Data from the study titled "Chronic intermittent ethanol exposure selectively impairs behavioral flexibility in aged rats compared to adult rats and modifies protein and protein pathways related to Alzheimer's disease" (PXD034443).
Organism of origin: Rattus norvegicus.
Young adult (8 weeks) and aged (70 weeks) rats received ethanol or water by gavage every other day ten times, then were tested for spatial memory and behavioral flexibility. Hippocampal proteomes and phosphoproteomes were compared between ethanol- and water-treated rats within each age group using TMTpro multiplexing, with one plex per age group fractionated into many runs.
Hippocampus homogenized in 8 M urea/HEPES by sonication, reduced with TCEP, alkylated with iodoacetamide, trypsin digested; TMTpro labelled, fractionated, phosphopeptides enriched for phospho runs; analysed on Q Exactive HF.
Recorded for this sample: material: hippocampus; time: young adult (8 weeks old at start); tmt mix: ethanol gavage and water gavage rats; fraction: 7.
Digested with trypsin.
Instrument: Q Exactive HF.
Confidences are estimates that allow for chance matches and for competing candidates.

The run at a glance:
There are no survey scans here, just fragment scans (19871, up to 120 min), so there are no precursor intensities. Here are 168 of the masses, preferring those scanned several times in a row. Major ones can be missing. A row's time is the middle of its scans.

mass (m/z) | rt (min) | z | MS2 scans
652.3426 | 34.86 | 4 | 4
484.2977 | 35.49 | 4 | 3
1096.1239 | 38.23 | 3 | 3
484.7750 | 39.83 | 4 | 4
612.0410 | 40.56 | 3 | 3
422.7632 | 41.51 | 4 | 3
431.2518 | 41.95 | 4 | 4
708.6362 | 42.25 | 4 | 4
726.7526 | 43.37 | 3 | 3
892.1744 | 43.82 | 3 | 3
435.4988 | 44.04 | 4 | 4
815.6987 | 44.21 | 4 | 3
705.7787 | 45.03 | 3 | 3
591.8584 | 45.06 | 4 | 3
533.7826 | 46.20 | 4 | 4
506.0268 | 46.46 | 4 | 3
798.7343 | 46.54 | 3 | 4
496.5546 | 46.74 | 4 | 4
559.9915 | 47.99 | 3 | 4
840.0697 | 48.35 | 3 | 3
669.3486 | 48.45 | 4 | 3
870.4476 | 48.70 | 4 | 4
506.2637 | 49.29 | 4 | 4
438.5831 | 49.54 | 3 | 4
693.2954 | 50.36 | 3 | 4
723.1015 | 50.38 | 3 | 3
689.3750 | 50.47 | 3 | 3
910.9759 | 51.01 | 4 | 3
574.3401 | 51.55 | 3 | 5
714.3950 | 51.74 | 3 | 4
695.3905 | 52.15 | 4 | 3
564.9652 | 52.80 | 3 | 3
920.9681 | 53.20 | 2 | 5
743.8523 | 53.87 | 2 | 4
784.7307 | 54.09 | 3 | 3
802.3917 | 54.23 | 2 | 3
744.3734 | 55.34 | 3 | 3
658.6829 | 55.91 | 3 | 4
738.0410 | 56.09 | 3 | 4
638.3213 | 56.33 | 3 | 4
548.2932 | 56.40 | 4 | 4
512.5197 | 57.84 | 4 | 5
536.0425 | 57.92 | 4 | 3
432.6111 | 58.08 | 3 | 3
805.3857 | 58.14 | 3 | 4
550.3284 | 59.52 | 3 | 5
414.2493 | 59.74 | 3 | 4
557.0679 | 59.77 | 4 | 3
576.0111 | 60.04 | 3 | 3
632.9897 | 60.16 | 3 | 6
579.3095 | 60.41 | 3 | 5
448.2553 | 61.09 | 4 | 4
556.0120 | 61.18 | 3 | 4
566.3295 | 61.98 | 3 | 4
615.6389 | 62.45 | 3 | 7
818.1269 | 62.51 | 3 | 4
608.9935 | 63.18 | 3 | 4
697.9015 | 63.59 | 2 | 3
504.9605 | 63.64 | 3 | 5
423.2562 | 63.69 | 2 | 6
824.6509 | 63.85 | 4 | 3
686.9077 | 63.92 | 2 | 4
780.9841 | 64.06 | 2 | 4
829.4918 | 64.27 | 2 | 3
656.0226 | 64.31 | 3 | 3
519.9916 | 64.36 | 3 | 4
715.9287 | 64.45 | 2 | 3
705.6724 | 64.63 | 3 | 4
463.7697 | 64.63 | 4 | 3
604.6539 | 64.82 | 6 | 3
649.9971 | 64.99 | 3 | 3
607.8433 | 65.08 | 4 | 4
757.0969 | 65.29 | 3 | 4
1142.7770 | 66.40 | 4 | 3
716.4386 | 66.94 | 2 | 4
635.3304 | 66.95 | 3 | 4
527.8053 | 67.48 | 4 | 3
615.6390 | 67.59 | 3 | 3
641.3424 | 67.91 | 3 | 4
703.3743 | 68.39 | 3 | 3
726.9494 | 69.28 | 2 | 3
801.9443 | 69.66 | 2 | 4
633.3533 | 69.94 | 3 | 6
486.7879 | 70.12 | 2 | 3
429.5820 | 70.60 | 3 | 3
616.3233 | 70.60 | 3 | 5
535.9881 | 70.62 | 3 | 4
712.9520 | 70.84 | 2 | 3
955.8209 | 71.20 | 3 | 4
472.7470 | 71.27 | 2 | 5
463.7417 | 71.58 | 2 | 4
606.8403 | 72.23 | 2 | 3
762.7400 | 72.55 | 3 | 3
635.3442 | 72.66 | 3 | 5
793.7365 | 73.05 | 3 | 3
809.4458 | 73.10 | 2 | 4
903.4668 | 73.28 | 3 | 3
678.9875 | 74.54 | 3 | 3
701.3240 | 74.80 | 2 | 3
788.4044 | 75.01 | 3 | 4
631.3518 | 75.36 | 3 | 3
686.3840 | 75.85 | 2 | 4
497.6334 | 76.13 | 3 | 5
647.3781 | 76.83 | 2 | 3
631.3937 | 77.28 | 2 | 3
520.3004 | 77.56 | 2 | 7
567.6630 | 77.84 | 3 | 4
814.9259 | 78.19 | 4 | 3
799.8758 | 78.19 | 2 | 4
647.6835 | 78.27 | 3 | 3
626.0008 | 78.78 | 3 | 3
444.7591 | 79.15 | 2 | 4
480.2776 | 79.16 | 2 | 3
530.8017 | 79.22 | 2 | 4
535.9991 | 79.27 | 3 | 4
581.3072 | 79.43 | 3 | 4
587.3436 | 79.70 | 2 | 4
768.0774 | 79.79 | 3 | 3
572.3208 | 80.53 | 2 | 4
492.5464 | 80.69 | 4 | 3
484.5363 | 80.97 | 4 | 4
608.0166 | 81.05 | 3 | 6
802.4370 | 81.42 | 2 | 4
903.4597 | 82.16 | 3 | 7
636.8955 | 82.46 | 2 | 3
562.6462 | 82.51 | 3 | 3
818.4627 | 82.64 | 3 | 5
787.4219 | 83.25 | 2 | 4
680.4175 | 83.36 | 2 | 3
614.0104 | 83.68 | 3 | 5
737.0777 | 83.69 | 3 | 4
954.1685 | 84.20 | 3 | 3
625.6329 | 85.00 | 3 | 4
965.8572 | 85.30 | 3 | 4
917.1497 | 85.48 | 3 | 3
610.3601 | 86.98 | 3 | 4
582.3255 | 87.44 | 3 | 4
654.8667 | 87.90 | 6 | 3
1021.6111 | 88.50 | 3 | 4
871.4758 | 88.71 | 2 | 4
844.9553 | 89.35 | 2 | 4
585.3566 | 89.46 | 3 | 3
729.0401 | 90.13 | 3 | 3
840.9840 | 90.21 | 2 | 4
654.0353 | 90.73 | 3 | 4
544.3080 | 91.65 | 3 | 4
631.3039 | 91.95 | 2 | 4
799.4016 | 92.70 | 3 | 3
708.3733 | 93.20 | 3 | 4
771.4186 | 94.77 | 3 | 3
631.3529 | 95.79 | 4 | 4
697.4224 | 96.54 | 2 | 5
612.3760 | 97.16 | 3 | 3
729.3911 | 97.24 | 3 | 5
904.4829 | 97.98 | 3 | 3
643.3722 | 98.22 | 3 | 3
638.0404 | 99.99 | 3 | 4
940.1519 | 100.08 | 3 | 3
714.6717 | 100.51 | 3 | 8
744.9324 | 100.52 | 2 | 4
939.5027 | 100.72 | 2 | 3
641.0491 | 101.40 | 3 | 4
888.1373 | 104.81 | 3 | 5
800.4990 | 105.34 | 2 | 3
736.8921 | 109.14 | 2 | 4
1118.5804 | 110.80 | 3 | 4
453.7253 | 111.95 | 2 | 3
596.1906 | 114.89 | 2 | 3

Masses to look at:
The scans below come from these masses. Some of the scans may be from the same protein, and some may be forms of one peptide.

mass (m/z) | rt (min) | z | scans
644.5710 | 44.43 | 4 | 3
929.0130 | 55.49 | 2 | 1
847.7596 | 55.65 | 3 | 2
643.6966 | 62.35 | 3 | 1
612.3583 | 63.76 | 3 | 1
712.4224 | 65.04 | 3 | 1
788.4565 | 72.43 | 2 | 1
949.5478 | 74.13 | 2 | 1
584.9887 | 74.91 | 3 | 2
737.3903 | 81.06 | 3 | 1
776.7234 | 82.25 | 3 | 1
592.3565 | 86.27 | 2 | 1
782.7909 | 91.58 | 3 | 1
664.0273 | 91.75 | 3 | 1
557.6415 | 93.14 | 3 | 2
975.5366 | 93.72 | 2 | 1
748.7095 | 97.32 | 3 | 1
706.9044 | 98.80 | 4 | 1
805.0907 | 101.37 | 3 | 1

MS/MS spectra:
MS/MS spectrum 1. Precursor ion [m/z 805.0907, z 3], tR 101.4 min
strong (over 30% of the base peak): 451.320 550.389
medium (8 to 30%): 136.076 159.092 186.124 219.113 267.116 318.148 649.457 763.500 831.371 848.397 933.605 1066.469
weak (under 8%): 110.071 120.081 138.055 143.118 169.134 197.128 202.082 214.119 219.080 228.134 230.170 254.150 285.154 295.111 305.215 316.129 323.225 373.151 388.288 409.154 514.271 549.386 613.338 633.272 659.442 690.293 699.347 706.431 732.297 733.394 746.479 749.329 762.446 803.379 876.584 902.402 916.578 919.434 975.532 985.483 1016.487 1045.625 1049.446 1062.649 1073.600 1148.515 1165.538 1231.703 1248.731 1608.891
Suggested sequence: YMNSGPVVAM(ox)VWEGLNVVK(tmtpro) (prob. 99%)
Peak labels: Y immonium at 136.076, W immonium at 159.092, internal PV-CO at 169.134, internal NV-CO at 186.124, internal PV at 197.128, internal NS at 202.082, internal NV at 214.119, internal AM(ox) at 219.080, internal LN at 228.134, internal GPV at 254.150, a2 at 267.116, internal GLN at 285.154, b2 at 295.111, cleaved tag at 305.215, internal WE at 316.129, internal VAM(ox) at 318.148, internal WEG at 373.151, b3 at 409.154, y1 at 451.320, internal PVVAM(ox) at 514.271, y2 at 550.389, internal PVVAM(ox)V at 613.338, y3 at 649.457, b7-NH3 at 732.297, y4-NH3 at 746.479, b7 at 749.329, y4 at 763.500, b8-NH3 at 831.371, b8 at 848.397, y5 at 876.584, b9-NH3 at 902.402, y6-NH3 at 916.578, b9 at 919.434, y6 at 933.605, y7-NH3 at 1045.625, b10-NH3 at 1049.446, y7 at 1062.649, b10 at 1066.469, b11-NH3 at 1148.515, b11 at 1165.538, y8-NH3 at 1231.703, y8 at 1248.731

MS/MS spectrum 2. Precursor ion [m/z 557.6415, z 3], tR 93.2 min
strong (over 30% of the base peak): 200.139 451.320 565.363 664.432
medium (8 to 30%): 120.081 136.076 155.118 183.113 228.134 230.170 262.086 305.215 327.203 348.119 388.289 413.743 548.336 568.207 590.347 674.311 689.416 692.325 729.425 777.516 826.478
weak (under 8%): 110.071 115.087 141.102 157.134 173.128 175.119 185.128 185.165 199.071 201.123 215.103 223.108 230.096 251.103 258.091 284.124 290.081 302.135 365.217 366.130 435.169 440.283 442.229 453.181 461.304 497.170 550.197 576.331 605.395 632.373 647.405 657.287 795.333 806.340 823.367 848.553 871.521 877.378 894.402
Suggested sequence: NLVDSYMAIVNK(tmtpro) (prob. 99%)
Peak labels: Y immonium at 136.076, internal AI-CO at 157.134, internal AI at 185.128, a2 at 200.139, internal VD at 215.103, internal SY-CO at 223.108, b2 at 228.134, internal SY at 251.103, internal VDS-H2O at 284.124, internal VDS at 302.135, cleaved tag at 305.215, b3 at 327.203, internal DSY-H2O at 348.119, internal DSY at 366.130, b4 at 442.229, y1 at 451.320, internal SYMA at 453.181, internal DSYM at 497.170, y2-NH3 at 548.336, y2 at 565.363, y3-NH3 at 647.405, y3 at 664.432, b6-H2O at 674.311, b6 at 692.325, y4 at 777.516, b7-NH3 at 806.340, b7 at 823.367, y5 at 848.553, b8-NH3 at 877.378, b8 at 894.402

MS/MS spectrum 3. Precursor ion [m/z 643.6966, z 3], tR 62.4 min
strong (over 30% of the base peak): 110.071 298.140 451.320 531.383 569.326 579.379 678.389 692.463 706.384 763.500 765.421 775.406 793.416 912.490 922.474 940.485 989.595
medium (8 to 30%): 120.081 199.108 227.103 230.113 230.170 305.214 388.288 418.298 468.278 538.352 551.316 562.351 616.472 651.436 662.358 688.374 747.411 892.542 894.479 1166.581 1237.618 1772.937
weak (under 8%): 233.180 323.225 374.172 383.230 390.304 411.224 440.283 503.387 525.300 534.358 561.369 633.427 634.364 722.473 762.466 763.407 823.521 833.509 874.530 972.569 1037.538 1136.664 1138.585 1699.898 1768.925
Suggested sequence: (tmtpro)-YTHSFPEALQK(tmtpro) (prob. 99%)
Peak labels: H immonium at 110.071, F immonium at 120.081, internal PE-CO at 199.108, internal PE at 227.103, internal PEA at 298.140, cleaved tag at 305.214, internal FPE at 374.172, internal PEAL at 411.224, a1 at 440.283, y1 at 451.320, b1 at 468.278, b2-H2O at 551.316, y2-H2O at 561.369, y2-NH3 at 562.351, b2 at 569.326, y2 at 579.379, a3 at 678.389, b3-H2O at 688.374, y3 at 692.463, b3 at 706.384, y4 at 763.500, a4 at 765.421, b4-H2O at 775.406, b4 at 793.416, y5-H2O at 874.530, y5 at 892.542, a5 at 912.490, b5-H2O at 922.474, b5 at 940.485, y6-NH3 at 972.569, y6 at 989.595, b6 at 1037.538, y7 at 1136.664, a7 at 1138.585, b7 at 1166.581, b8 at 1237.618

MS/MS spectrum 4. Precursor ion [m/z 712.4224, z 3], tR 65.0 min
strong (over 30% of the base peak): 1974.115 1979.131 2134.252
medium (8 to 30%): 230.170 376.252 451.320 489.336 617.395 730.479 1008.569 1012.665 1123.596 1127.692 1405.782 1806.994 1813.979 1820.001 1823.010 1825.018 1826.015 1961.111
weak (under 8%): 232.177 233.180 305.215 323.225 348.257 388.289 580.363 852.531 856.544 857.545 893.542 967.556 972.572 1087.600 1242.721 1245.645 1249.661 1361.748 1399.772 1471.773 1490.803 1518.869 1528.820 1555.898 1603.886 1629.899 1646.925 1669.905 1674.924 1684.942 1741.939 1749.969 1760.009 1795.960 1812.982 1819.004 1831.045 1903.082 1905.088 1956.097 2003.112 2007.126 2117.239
Suggested sequence: (tmtpro)-AIQLYDDK(tmtpro)EK(tmtpro) (prob. 99%)
Peak labels: cleaved tag at 305.215, a1 at 348.257, b1 at 376.252, y1 at 451.320, b2 at 489.336, y2 at 580.363, b3 at 617.395, b4 at 730.479, b5 at 893.542, b6 at 1008.569, y3 at 1012.665, b7 at 1123.596, y4 at 1127.692, y5 at 1242.721, y6 at 1405.782, y7 at 1518.869, b8 at 1555.898, y8-NH3 at 1629.899, y8 at 1646.925, b9 at 1684.942, y9 at 1760.009

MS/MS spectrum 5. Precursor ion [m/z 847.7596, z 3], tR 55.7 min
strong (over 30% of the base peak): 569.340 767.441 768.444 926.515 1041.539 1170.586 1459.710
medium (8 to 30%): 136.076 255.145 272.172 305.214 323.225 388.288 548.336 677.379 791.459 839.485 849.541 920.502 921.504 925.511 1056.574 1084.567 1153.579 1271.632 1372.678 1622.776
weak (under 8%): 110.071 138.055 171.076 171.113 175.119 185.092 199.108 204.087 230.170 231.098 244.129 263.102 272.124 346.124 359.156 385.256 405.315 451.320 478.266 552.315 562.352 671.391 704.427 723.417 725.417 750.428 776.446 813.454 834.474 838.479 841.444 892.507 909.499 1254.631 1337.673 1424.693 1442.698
Suggested sequence: SGVDK(tmtpro)EYSTTEDSAPTPSLPR (prob. 99%)
Peak labels: Y immonium at 136.076, y1 at 175.119, b3 at 244.129, y2-NH3 at 255.145, internal GVD at 272.124, y2 at 272.172, cleaved tag at 305.214, internal TED at 346.124, b4 at 359.156, y3 at 385.256, y5-NH3 at 552.315, y5 at 569.340, internal DK(tmtpro)E at 677.379, internal GVDK(tmtpro) at 704.427, internal K(tmtpro)EY at 725.417, y7 at 767.441, internal VDK(tmtpro)E at 776.446, b5 at 791.459, y8 at 838.479, a6 at 892.507, b6 at 920.502, y9 at 925.511, b8-NH3 at 1153.579, b8 at 1170.586

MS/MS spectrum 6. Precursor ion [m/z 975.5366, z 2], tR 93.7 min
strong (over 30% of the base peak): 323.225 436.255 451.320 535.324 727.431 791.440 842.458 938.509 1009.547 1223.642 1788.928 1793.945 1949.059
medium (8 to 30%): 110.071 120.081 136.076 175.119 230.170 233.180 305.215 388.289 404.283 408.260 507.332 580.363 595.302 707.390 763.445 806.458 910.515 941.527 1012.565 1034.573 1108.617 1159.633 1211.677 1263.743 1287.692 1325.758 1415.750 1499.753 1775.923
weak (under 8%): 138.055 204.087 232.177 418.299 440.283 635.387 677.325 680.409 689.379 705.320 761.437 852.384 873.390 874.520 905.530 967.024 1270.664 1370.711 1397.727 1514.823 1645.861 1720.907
Suggested sequence: (tmtpro)-MVQQFAVDFEK(tmtpro) (prob. 99%)
Peak labels: F immonium at 120.081, cleaved tag at 305.215, a1 at 408.260, b1 at 436.255, y1 at 451.320, a2 at 507.332, b2 at 535.324, y2 at 580.363, a3 at 635.387, y3 at 727.431, a4 at 763.445, b4 at 791.440, y4 at 842.458, a5 at 910.515, b5 at 938.509, y5 at 941.527, parent-NH3^2+ at 967.024, b6 at 1009.547, y6 at 1012.565, b7 at 1108.617, y7 at 1159.633, b8 at 1223.642, y8-NH3 at 1270.664, y8 at 1287.692, b9 at 1370.711, y9-H2O at 1397.727, y9 at 1415.750, b10 at 1499.753, y10 at 1514.823

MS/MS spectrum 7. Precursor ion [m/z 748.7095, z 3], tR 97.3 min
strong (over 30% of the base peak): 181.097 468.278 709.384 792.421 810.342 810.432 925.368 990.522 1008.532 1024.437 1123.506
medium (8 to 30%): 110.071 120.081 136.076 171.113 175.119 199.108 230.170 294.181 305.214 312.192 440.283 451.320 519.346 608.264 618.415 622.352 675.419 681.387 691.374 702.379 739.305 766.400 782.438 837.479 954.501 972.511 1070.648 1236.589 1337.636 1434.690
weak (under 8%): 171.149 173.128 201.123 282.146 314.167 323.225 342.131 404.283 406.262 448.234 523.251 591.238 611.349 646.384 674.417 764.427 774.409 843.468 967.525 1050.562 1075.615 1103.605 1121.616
Suggested sequence: (tmtpro)-YPGSTPTIVVDAMC(cam)C(cam)LR (prob. 99%)
Peak labels: Y immonium at 136.076, internal TP-CO at 171.113, y1 at 175.119, internal TP-H2O at 181.097, internal TP at 199.108, internal PTI-H2O at 294.181, cleaved tag at 305.214, internal PTI at 312.192, a1 at 440.283, y3 at 448.234, b1 at 468.278, y4-NH3 at 591.238, y4 at 608.264, b3 at 622.352, a4 at 681.387, b4-H2O at 691.374, b4 at 709.384, y5 at 739.305, a5 at 782.438, b5-H2O at 792.421, y6 at 810.342, b5 at 810.432, y7 at 925.368, b7-H2O at 990.522, b7 at 1008.532, y8 at 1024.437, b8-H2O at 1103.605, b8 at 1121.616, y9 at 1123.506, y10 at 1236.589, y11 at 1337.636, y12 at 1434.690

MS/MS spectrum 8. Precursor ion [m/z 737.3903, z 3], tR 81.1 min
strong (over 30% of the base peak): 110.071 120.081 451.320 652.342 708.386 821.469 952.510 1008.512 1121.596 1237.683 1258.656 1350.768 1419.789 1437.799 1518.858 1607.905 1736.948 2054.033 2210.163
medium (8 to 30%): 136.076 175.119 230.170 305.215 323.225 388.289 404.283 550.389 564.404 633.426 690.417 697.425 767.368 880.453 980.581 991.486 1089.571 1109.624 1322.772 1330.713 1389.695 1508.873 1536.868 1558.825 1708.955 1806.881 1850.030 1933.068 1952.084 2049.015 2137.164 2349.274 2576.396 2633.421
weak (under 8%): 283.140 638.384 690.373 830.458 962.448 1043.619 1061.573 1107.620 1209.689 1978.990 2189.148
Suggested sequence: (tmtpro)-STSQLMHLQLDYINSR (prob. 99%)
Peak labels: H immonium at 110.071, Y immonium at 136.076, y1 at 175.119, cleaved tag at 305.215, y5 at 652.342, b4-H2O at 690.373, b4 at 708.386, y6 at 767.368, b5 at 821.469, y7 at 880.453, b6 at 952.510, y8-NH3 at 991.486, y8 at 1008.512, a7 at 1061.573, b7 at 1089.571, y9 at 1121.596, y10 at 1258.656, b9 at 1330.713, y11 at 1389.695, b11 at 1558.825, parent at 2210.163

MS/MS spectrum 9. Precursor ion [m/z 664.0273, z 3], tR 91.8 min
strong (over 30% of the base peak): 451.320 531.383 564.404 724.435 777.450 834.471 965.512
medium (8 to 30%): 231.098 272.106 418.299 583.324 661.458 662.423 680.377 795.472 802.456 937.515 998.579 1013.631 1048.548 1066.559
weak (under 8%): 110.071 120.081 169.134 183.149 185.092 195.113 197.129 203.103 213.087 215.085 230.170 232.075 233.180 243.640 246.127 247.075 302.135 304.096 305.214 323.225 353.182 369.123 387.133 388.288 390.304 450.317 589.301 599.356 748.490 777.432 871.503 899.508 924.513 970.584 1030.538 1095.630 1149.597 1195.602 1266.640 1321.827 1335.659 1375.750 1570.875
Suggested sequence: (tmtpro)-LIMDGMTEAC(cam)IK(tmtpro) (prob. 99%)
Peak labels: internal TE-CO at 203.103, internal TE-H2O at 213.087, internal TE at 231.098, internal AC(cam) at 232.075, internal MD at 247.075, internal TEA at 302.135, internal MDG at 304.096, cleaved tag at 305.214, a1 at 390.304, b1 at 418.299, y1 at 451.320, b2 at 531.383, y2 at 564.404, b3 at 662.423, y3 at 724.435, b4 at 777.450, y4 at 795.472, b5 at 834.471, y5 at 924.513, a6 at 937.515, b6 at 965.512, b7-H2O at 1048.548, b7 at 1066.559, b8 at 1195.602, b9 at 1266.640

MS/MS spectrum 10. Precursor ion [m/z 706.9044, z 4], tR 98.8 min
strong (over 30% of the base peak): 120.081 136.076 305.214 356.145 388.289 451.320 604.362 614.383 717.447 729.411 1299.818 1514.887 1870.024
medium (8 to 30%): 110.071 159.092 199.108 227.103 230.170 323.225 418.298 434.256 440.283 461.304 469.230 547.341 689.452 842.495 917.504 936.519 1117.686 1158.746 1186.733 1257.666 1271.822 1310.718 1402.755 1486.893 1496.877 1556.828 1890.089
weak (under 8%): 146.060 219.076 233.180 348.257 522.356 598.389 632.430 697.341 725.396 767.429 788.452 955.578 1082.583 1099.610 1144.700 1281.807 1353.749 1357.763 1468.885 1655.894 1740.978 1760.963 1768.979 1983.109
Suggested sequence: (tmtpro)-EIGLW(diox)FK(tmtpro)PEELIDYK(tmtpro) (prob. 90%)
Peak labels: F immonium at 120.081, Y immonium at 136.076, W immonium at 159.092, internal PE-CO at 199.108, internal PE at 227.103, cleaved tag at 305.214, internal PEE at 356.145, b1 at 434.256, y1 at 451.320, internal PEEL at 469.230, b2 at 547.341, b3 at 604.362, y2 at 614.383, a4 at 689.452, internal PEELID at 697.341, b4 at 717.447, y3 at 729.411, internal K(tmtpro)PEE at 788.452, y4 at 842.495, b5-H2O at 917.504, y5 at 955.578, b6 at 1082.583, y8 at 1310.718, a7 at 1486.893, b7-H2O at 1496.877, b7 at 1514.887, b9 at 1740.978, b10 at 1870.024, y10 at 1890.089, b11 at 1983.109

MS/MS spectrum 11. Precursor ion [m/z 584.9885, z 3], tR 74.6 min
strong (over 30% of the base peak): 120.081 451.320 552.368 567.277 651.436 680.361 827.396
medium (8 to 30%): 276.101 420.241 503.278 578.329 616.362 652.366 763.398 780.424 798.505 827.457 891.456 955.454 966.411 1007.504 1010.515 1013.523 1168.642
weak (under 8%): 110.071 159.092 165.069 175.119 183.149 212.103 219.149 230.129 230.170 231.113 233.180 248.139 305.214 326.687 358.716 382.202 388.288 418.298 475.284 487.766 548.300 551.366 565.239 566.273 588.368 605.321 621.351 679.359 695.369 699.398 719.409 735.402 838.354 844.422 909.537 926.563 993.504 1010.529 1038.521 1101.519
Suggested sequence: (tmtpro)-DM(ox)LM(ox)QFVTK(tmtpro) (prob. 99%)
Peak labels: F immonium at 120.081, internal M(ox)Q at 276.101, cleaved tag at 305.214, b1 at 420.241, y1 at 451.320, b2-CH4SO at 503.278, y2 at 552.368, b2 at 567.277, b3-CH4SO at 616.362, y3 at 651.436, a3 at 652.366, b3 at 680.361, b4-CH4SO at 763.398, y4 at 798.505, b4 at 827.396, b5-CH4SO at 891.456, y5-NH3 at 909.537, y5 at 926.563, b5 at 955.454, b6-CH4SO at 1038.521

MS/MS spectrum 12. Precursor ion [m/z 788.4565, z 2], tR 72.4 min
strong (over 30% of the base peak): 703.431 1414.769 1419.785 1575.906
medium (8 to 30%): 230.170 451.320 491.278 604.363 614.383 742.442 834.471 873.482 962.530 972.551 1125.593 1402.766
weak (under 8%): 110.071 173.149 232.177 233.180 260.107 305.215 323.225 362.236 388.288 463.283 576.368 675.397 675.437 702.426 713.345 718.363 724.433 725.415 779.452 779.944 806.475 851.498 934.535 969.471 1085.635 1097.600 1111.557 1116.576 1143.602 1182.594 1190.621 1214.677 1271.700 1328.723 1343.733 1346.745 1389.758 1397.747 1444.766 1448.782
Suggested sequence: (tmtpro)-GELVMQYK(tmtpro) (prob. 99%)
Peak labels: internal MQ at 260.107, cleaved tag at 305.215, b1 at 362.236, y1 at 451.320, a2 at 463.283, b2 at 491.278, a3 at 576.368, b3 at 604.363, y2 at 614.383, a4 at 675.437, b4 at 703.431, y3-H2O at 724.433, y3-NH3 at 725.415, y3 at 742.442, parent-H2O^2+ at 779.452, parent-NH3^2+ at 779.944, a5 at 806.475, b5 at 834.471, y4 at 873.482, a6 at 934.535, b6 at 962.530, y5 at 972.551, y6 at 1085.635, a7 at 1097.600, b7 at 1125.593, y7 at 1214.677, parent at 1575.906

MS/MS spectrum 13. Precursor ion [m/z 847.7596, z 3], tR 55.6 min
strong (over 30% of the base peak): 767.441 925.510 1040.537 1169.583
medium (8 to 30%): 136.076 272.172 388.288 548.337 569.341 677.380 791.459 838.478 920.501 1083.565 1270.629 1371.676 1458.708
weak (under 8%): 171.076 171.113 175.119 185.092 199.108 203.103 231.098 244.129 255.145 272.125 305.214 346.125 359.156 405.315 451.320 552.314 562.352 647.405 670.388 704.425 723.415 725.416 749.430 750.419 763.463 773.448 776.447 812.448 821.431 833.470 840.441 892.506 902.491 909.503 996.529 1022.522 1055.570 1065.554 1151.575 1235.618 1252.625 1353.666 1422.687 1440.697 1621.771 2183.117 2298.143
The same precursor as scan 5 and at about the same time. The peaks in common include scan 5's b5, b6, y1, y2, y5, y7, y8 and y9.
Suggested sequence: SGVDK(tmtpro)EYSTTEDSAPTPSLPR (prob. 99%)
Peak labels: Y immonium at 136.076, internal PT-CO at 171.113, y1 at 175.119, internal PS at 185.092, internal PT at 199.108, internal TT at 203.103, internal TE at 231.098, b3 at 244.129, y2-NH3 at 255.145, internal GVD at 272.125, y2 at 272.172, cleaved tag at 305.214, internal TED at 346.125, b4 at 359.156, internal DK(tmtpro) at 548.337, y5-NH3 at 552.314, internal K(tmtpro)E at 562.352, y5 at 569.341, internal VDK(tmtpro) at 647.405, y6 at 670.388, internal DK(tmtpro)E at 677.380, internal GVDK(tmtpro) at 704.425, internal K(tmtpro)EY at 725.416, y7-H2O at 749.430, y7-NH3 at 750.419, a5 at 763.463, y7 at 767.441, b5-H2O at 773.448, internal VDK(tmtpro)E at 776.447, b5 at 791.459, internal K(tmtpro)EYS at 812.448, y8 at 838.478, internal DK(tmtpro)EY at 840.441, a6 at 892.506, b6-H2O at 902.491, b6 at 920.501, y9 at 925.510, y10-H2O at 1022.522, y10 at 1040.537, a7 at 1055.570, b7-H2O at 1065.554, b7 at 1083.565, y11-H2O at 1151.575, y11 at 1169.583, y12-H2O at 1252.625, y12 at 1270.629, y13-H2O at 1353.666, y13 at 1371.676, y14-H2O at 1440.697, y14 at 1458.708, y15 at 1621.771, y17 at 2183.117, y18 at 2298.143

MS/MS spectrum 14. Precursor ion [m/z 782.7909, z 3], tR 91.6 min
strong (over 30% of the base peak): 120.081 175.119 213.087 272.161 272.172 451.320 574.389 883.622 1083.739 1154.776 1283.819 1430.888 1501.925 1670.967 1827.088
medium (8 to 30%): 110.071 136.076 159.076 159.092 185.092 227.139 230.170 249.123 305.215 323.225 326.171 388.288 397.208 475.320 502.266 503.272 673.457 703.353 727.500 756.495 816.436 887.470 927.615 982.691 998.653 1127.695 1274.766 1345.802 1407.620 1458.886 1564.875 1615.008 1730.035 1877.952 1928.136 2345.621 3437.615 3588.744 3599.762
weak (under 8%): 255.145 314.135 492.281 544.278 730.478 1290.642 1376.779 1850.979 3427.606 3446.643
Suggested sequence: TGLFTPDLAFEATVK(tmtpro)K(tmtpro) (prob. 99%)
Peak labels: F immonium at 120.081, b2 at 159.076, internal PD-CO at 185.092, internal PD at 213.087, internal FT at 249.123, b3 at 272.161, cleaved tag at 305.215, internal TPD at 314.135, internal PDL at 326.171, internal PDLA at 397.208, y1 at 451.320, b5-H2O at 502.266, internal PDLAF at 544.278, y2 at 883.622, y3 at 982.691, y4 at 1083.739, y5 at 1154.776, y6 at 1283.819, y7 at 1430.888, y8 at 1501.925, y9 at 1615.008, y10 at 1730.035, y11 at 1827.088, y12 at 1928.136

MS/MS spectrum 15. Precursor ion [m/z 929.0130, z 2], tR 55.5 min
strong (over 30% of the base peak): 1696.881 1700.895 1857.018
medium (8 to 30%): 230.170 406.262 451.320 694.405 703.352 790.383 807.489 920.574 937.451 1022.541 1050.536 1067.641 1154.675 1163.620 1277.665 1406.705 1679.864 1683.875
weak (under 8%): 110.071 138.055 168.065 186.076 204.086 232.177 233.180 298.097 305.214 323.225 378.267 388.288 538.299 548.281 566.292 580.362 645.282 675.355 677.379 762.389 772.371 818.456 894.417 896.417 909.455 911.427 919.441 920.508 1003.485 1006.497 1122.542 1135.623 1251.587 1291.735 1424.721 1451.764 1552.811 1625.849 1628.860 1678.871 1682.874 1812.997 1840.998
Suggested sequence: (tmtpro)-TC(cam)HSFIINEK(tmtpro) (prob. 99%)
Peak labels: H immonium at 110.071, internal C(cam)H at 298.097, cleaved tag at 305.214, a1 at 378.267, b1 at 406.262, y1 at 451.320, a2 at 538.299, b2-H2O at 548.281, b2 at 566.292, y2 at 580.362, a3 at 675.355, y3-NH3 at 677.379, y3 at 694.405, b3 at 703.352, a4 at 762.389, b4-H2O at 772.371, b4 at 790.383, y4 at 807.489, a5 at 909.455, b5-H2O at 919.441, parent-NH3^2+ at 920.508, y5 at 920.574, b5 at 937.451, a6 at 1022.541, b6 at 1050.536, y6 at 1067.641, a7 at 1135.623, y7 at 1154.675, b7 at 1163.620, b8 at 1277.665, y8 at 1291.735, b9 at 1406.705, y9 at 1451.764, parent at 1857.018

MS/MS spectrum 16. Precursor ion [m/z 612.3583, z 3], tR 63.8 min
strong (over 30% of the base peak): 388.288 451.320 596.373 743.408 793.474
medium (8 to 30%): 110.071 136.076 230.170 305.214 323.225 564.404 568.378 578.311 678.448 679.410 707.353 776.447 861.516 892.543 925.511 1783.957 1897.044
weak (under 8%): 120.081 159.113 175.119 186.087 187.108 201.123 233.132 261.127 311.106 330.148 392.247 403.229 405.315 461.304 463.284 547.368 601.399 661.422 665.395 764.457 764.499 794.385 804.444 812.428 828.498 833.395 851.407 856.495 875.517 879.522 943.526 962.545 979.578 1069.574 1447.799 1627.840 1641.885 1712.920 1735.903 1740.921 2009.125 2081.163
Suggested sequence: K(tmtpro)YM(ox)LSVDNLK(tmtpro) (prob. 90%); else (tmtpro)-KYM(ox)LSVDNLK(tmtpro) (prob. 5%)
Positional isomers that this scan does not fully resolve.
Peak labels, assuming the first: Y immonium at 136.076, internal SV-CO at 159.113, internal SV at 187.108, internal LS at 201.123, internal M(ox)L-CO at 233.132, internal M(ox)L at 261.127, cleaved tag at 305.214, internal YM(ox) at 311.106, a1 at 405.315, y1 at 451.320, y2 at 564.404, a2 at 568.378, b2 at 596.373, y3-NH3 at 661.422, y3 at 678.448, b3-CH4SO at 679.410, b3 at 743.408, y4-NH3 at 776.447, y4 at 793.474, a4 at 828.498, b4 at 856.495, y5-NH3 at 875.517, b5-CH4SO at 879.522, y5 at 892.543, b5-H2O at 925.511, b5 at 943.526, y6-NH3 at 962.545, y6 at 979.578

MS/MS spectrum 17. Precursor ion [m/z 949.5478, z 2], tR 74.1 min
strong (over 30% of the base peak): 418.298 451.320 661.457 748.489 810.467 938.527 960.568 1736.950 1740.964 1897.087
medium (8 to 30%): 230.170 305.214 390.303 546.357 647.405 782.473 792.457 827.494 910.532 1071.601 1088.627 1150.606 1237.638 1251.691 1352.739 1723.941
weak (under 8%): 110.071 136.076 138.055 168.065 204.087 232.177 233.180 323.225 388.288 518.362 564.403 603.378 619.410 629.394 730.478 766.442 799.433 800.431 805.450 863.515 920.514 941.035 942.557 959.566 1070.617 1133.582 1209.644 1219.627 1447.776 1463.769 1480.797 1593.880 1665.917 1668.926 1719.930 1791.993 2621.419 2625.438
Suggested sequence: (tmtpro)-LQTYQPDSPLK(tmtpro) (prob. 99%)
Peak labels: Y immonium at 136.076, cleaved tag at 305.214, a1 at 390.303, b1 at 418.298, y1 at 451.320, a2 at 518.362, b2 at 546.357, y2 at 564.403, a3 at 619.410, b3-H2O at 629.394, b3 at 647.405, y3 at 661.457, y4-H2O at 730.478, y4 at 748.489, a4 at 782.473, b4-H2O at 792.457, b4 at 810.467, y5 at 863.515, a5 at 910.532, b5-H2O at 920.514, b5 at 938.527, parent-NH3^2+ at 941.035, y6-H2O at 942.557, y6 at 960.568, y7-H2O at 1070.617, y7-NH3 at 1071.601, y7 at 1088.627, b7-NH3 at 1133.582, b7 at 1150.606, a8 at 1209.644, b8-H2O at 1219.627, b8 at 1237.638, y8 at 1251.691, y9 at 1352.739, b10 at 1447.776, y10-NH3 at 1463.769, y10 at 1480.797

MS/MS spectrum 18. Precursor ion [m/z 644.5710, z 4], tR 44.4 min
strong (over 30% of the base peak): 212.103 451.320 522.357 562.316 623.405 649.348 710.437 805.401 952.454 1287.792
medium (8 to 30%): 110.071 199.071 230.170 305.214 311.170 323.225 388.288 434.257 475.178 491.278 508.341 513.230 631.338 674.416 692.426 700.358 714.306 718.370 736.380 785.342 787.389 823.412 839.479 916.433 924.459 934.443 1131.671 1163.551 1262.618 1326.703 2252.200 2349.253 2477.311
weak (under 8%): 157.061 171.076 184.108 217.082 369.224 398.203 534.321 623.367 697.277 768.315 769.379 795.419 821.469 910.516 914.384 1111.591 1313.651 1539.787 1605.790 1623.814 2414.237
Suggested sequence: (tmtpro)-EGASSSEPNVSDSNAESTAK(tmtpro) (prob. 99%)
Peak labels: internal PN-CO at 184.108, internal SE-H2O at 199.071, internal PN at 212.103, internal SE at 217.082, cleaved tag at 305.214, internal PNV at 311.170, internal PNVS at 398.203, b1 at 434.257, y1 at 451.320, b2 at 491.278, internal PNVSD at 513.230, y2 at 522.357, a3 at 534.321, b3 at 562.316, y3 at 623.405, b4-H2O at 631.338, b4 at 649.348, y4-H2O at 692.426, y4 at 710.437, b5-H2O at 718.370, b5 at 736.380, a6 at 795.419, b6-H2O at 805.401, y5-H2O at 821.469, b6 at 823.412, y5 at 839.479, y6 at 910.516, a7 at 924.459, b7-H2O at 934.443, b7 at 952.454, y8 at 1111.591, b9 at 1163.551, b10 at 1262.618, y10 at 1313.651, y13-H2O at 1605.790, y13 at 1623.814

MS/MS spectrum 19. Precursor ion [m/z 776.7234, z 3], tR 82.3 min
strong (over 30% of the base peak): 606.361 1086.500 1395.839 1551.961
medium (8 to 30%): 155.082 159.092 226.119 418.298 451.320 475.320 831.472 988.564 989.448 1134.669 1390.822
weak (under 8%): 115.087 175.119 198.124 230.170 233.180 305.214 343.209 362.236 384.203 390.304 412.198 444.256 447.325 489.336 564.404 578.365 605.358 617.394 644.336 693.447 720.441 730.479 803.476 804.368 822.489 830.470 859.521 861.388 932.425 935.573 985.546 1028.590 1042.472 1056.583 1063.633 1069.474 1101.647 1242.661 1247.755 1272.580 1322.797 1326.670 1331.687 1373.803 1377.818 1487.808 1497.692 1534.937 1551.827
Suggested sequence: (tmtpro)-GIMPQPGAWPGAGC(cam)AETPAR (prob. 99%)
Peak labels: W immonium at 159.092, y1 at 175.119, internal PGA at 226.119, cleaved tag at 305.214, y3 at 343.209, b1 at 362.236, internal PGAW at 412.198, y4 at 444.256, a2 at 447.325, b2 at 475.320, a3 at 578.365, b3 at 606.361, y6 at 644.336, a5 at 803.476, y7 at 804.368, b5 at 831.472, y8 at 861.388, y9 at 932.425, b7 at 985.546, y10 at 989.448, a8 at 1028.590, b8 at 1056.583, y11-NH3 at 1069.474, y11 at 1086.500, b9 at 1242.661, y12 at 1272.580, y15 at 1497.692

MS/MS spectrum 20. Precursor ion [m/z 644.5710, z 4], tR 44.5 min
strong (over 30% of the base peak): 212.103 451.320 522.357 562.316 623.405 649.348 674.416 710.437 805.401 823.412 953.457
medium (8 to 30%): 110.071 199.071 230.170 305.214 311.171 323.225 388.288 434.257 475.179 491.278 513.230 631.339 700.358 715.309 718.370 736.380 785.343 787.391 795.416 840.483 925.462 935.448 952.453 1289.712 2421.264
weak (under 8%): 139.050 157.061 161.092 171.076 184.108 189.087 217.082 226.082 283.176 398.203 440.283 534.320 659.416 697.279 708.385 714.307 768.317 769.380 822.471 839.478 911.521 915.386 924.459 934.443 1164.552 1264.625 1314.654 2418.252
Same precursor as scan 18 and at about the same time. Shared peaks include scan 18's b5, b6, b7, y1, y2, y3, y4 and y5.
Suggested sequence: (tmtpro)-EGASSSEPNVSDSNAESTAK(tmtpro) (prob. 99%)
Peak labels: internal ST-CO at 161.092, internal ST-H2O at 171.076, internal PN-CO at 184.108, internal ST at 189.087, internal SE-H2O at 199.071, internal PN at 212.103, internal SE at 217.082, cleaved tag at 305.214, internal PNV at 311.171, internal PNVS at 398.203, b1 at 434.257, y1 at 451.320, b2 at 491.278, internal PNVSD at 513.230, y2 at 522.357, a3 at 534.320, b3 at 562.316, y3 at 623.405, b4-H2O at 631.339, b4 at 649.348, a5 at 708.385, y4 at 710.437, b5-H2O at 718.370, b5 at 736.380, a6 at 795.416, b6-H2O at 805.401, b6 at 823.412, y5 at 839.478, a7 at 924.459, b7-H2O at 934.443, b7 at 952.453

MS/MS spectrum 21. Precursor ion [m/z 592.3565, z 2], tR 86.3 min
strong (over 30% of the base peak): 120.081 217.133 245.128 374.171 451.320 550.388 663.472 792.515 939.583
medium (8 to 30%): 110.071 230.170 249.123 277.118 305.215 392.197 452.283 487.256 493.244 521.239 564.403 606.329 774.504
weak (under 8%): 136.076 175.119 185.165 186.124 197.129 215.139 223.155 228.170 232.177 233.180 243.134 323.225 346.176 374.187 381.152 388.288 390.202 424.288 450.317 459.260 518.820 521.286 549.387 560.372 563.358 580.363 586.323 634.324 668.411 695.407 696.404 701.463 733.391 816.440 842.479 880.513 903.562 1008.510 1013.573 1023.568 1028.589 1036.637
Suggested sequence: FPFELVK(tmtpro) (prob. 80%); else FPFEIVK(tmtpro) (prob. 20%)
The I/L forms fit the peaks equally well.
Peak labels, assuming the first: F immonium at 120.081, internal EL-CO at 215.139, a2 at 217.133, internal EL at 243.134, b2 at 245.128, internal FE-CO at 249.123, internal FE at 277.118, cleaved tag at 305.215, internal PFE at 374.171, b3-H2O at 374.187, internal FEL at 390.202, b3 at 392.197, y1 at 451.320, internal PFEL at 487.256, a4 at 493.244, y6^2+ at 518.820, b4 at 521.239, y2 at 550.388, internal PFELV at 586.323, a5 at 606.329, b5 at 634.324, y3 at 663.472, b6 at 733.391, y4-H2O at 774.504, y4 at 792.515, y5 at 939.583, y6 at 1036.637

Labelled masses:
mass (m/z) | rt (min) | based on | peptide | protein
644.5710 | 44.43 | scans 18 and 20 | (tmtpro)-EGASSSEPNVSDSNAESTAK(tmtpro) | Dgkg
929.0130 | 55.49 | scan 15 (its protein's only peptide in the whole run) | (tmtpro)-TC(cam)HSFIINEK(tmtpro) | Eif3c (rests on one peptide)
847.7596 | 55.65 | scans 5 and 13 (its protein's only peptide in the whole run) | SGVDK(tmtpro)EYSTTEDSAPTPSLPR | Map9 (rests on one peptide)
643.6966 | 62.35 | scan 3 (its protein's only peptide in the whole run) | (tmtpro)-YTHSFPEALQK(tmtpro) | Nadk2 (rests on one peptide)
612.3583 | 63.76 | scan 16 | K(tmtpro)YM(ox)LSVDNLK(tmtpro) (site uncertain) | Dnm1
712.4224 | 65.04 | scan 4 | (tmtpro)-AIQLYDDK(tmtpro)EK(tmtpro) | Otulin
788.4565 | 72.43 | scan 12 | (tmtpro)-GELVMQYK(tmtpro) | Dgkg
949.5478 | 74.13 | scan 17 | (tmtpro)-LQTYQPDSPLK(tmtpro) | Ralgapa1
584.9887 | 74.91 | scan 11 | (tmtpro)-DM(ox)LM(ox)QFVTK(tmtpro) | Dnm1
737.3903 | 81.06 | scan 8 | (tmtpro)-STSQLMHLQLDYINSR | Fam120b
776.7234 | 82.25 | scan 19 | (tmtpro)-GIMPQPGAWPGAGC(cam)AETPAR | Otulin
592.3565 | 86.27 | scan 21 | FPFELVK(tmtpro) (I or L uncertain) | Dnm1 (or a close relative)
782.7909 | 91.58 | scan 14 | TGLFTPDLAFEATVK(tmtpro)K(tmtpro) | Dnm1
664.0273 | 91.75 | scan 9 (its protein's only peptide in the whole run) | (tmtpro)-LIMDGMTEAC(cam)IK(tmtpro) | Arfgef3 (rests on one peptide)
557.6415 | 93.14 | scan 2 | NLVDSYMAIVNK(tmtpro) | Dnm1
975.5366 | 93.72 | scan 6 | (tmtpro)-MVQQFAVDFEK(tmtpro) | Dnm1 (or a close relative)
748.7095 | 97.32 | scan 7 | (tmtpro)-YPGSTPTIVVDAMC(cam)C(cam)LR | Fam120b
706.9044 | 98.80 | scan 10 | (tmtpro)-EIGLW(diox)FK(tmtpro)PEELIDYK(tmtpro) | Nme2
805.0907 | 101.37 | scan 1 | YMNSGPVVAM(ox)VWEGLNVVK(tmtpro) | Nme2

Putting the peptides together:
- Scans 1 and 10: 2 peptides of Nucleoside diphosphate kinase B (Nme2, P19804). These scans cover residues 67-85 and 129-143 of its 152 residues.
- Scans 2, 6, 11, 14, 16 and 21: 6 peptides of Dynamin-1 (Dnm1, P21575). These scans cover residues 158-166, 332-342, 370-376, 400-415, 562-571 and 664-675 of its 864 residues. 2 of the peptides could also come from a close relative.
- Scans 4 and 19: 2 peptides of ubiquitinyl hydrolase 1 (Otulin, B0BMY6). These scans cover residues 4-23 and 241-250 of its 353 residues.
- Scans 7 and 8: 2 peptides of Constitutive coactivator of peroxisome proliferator-activated receptor gamma (Fam120b, A0A0G2K8J8). These scans cover residues 34-50 and 630-645 of its 789 residues.
- Scans 12, 18 and 20: 2 peptides of Diacylglycerol kinase gamma (Dgkg, P49620). These scans cover residues 93-112 and 415-422 of its 788 residues.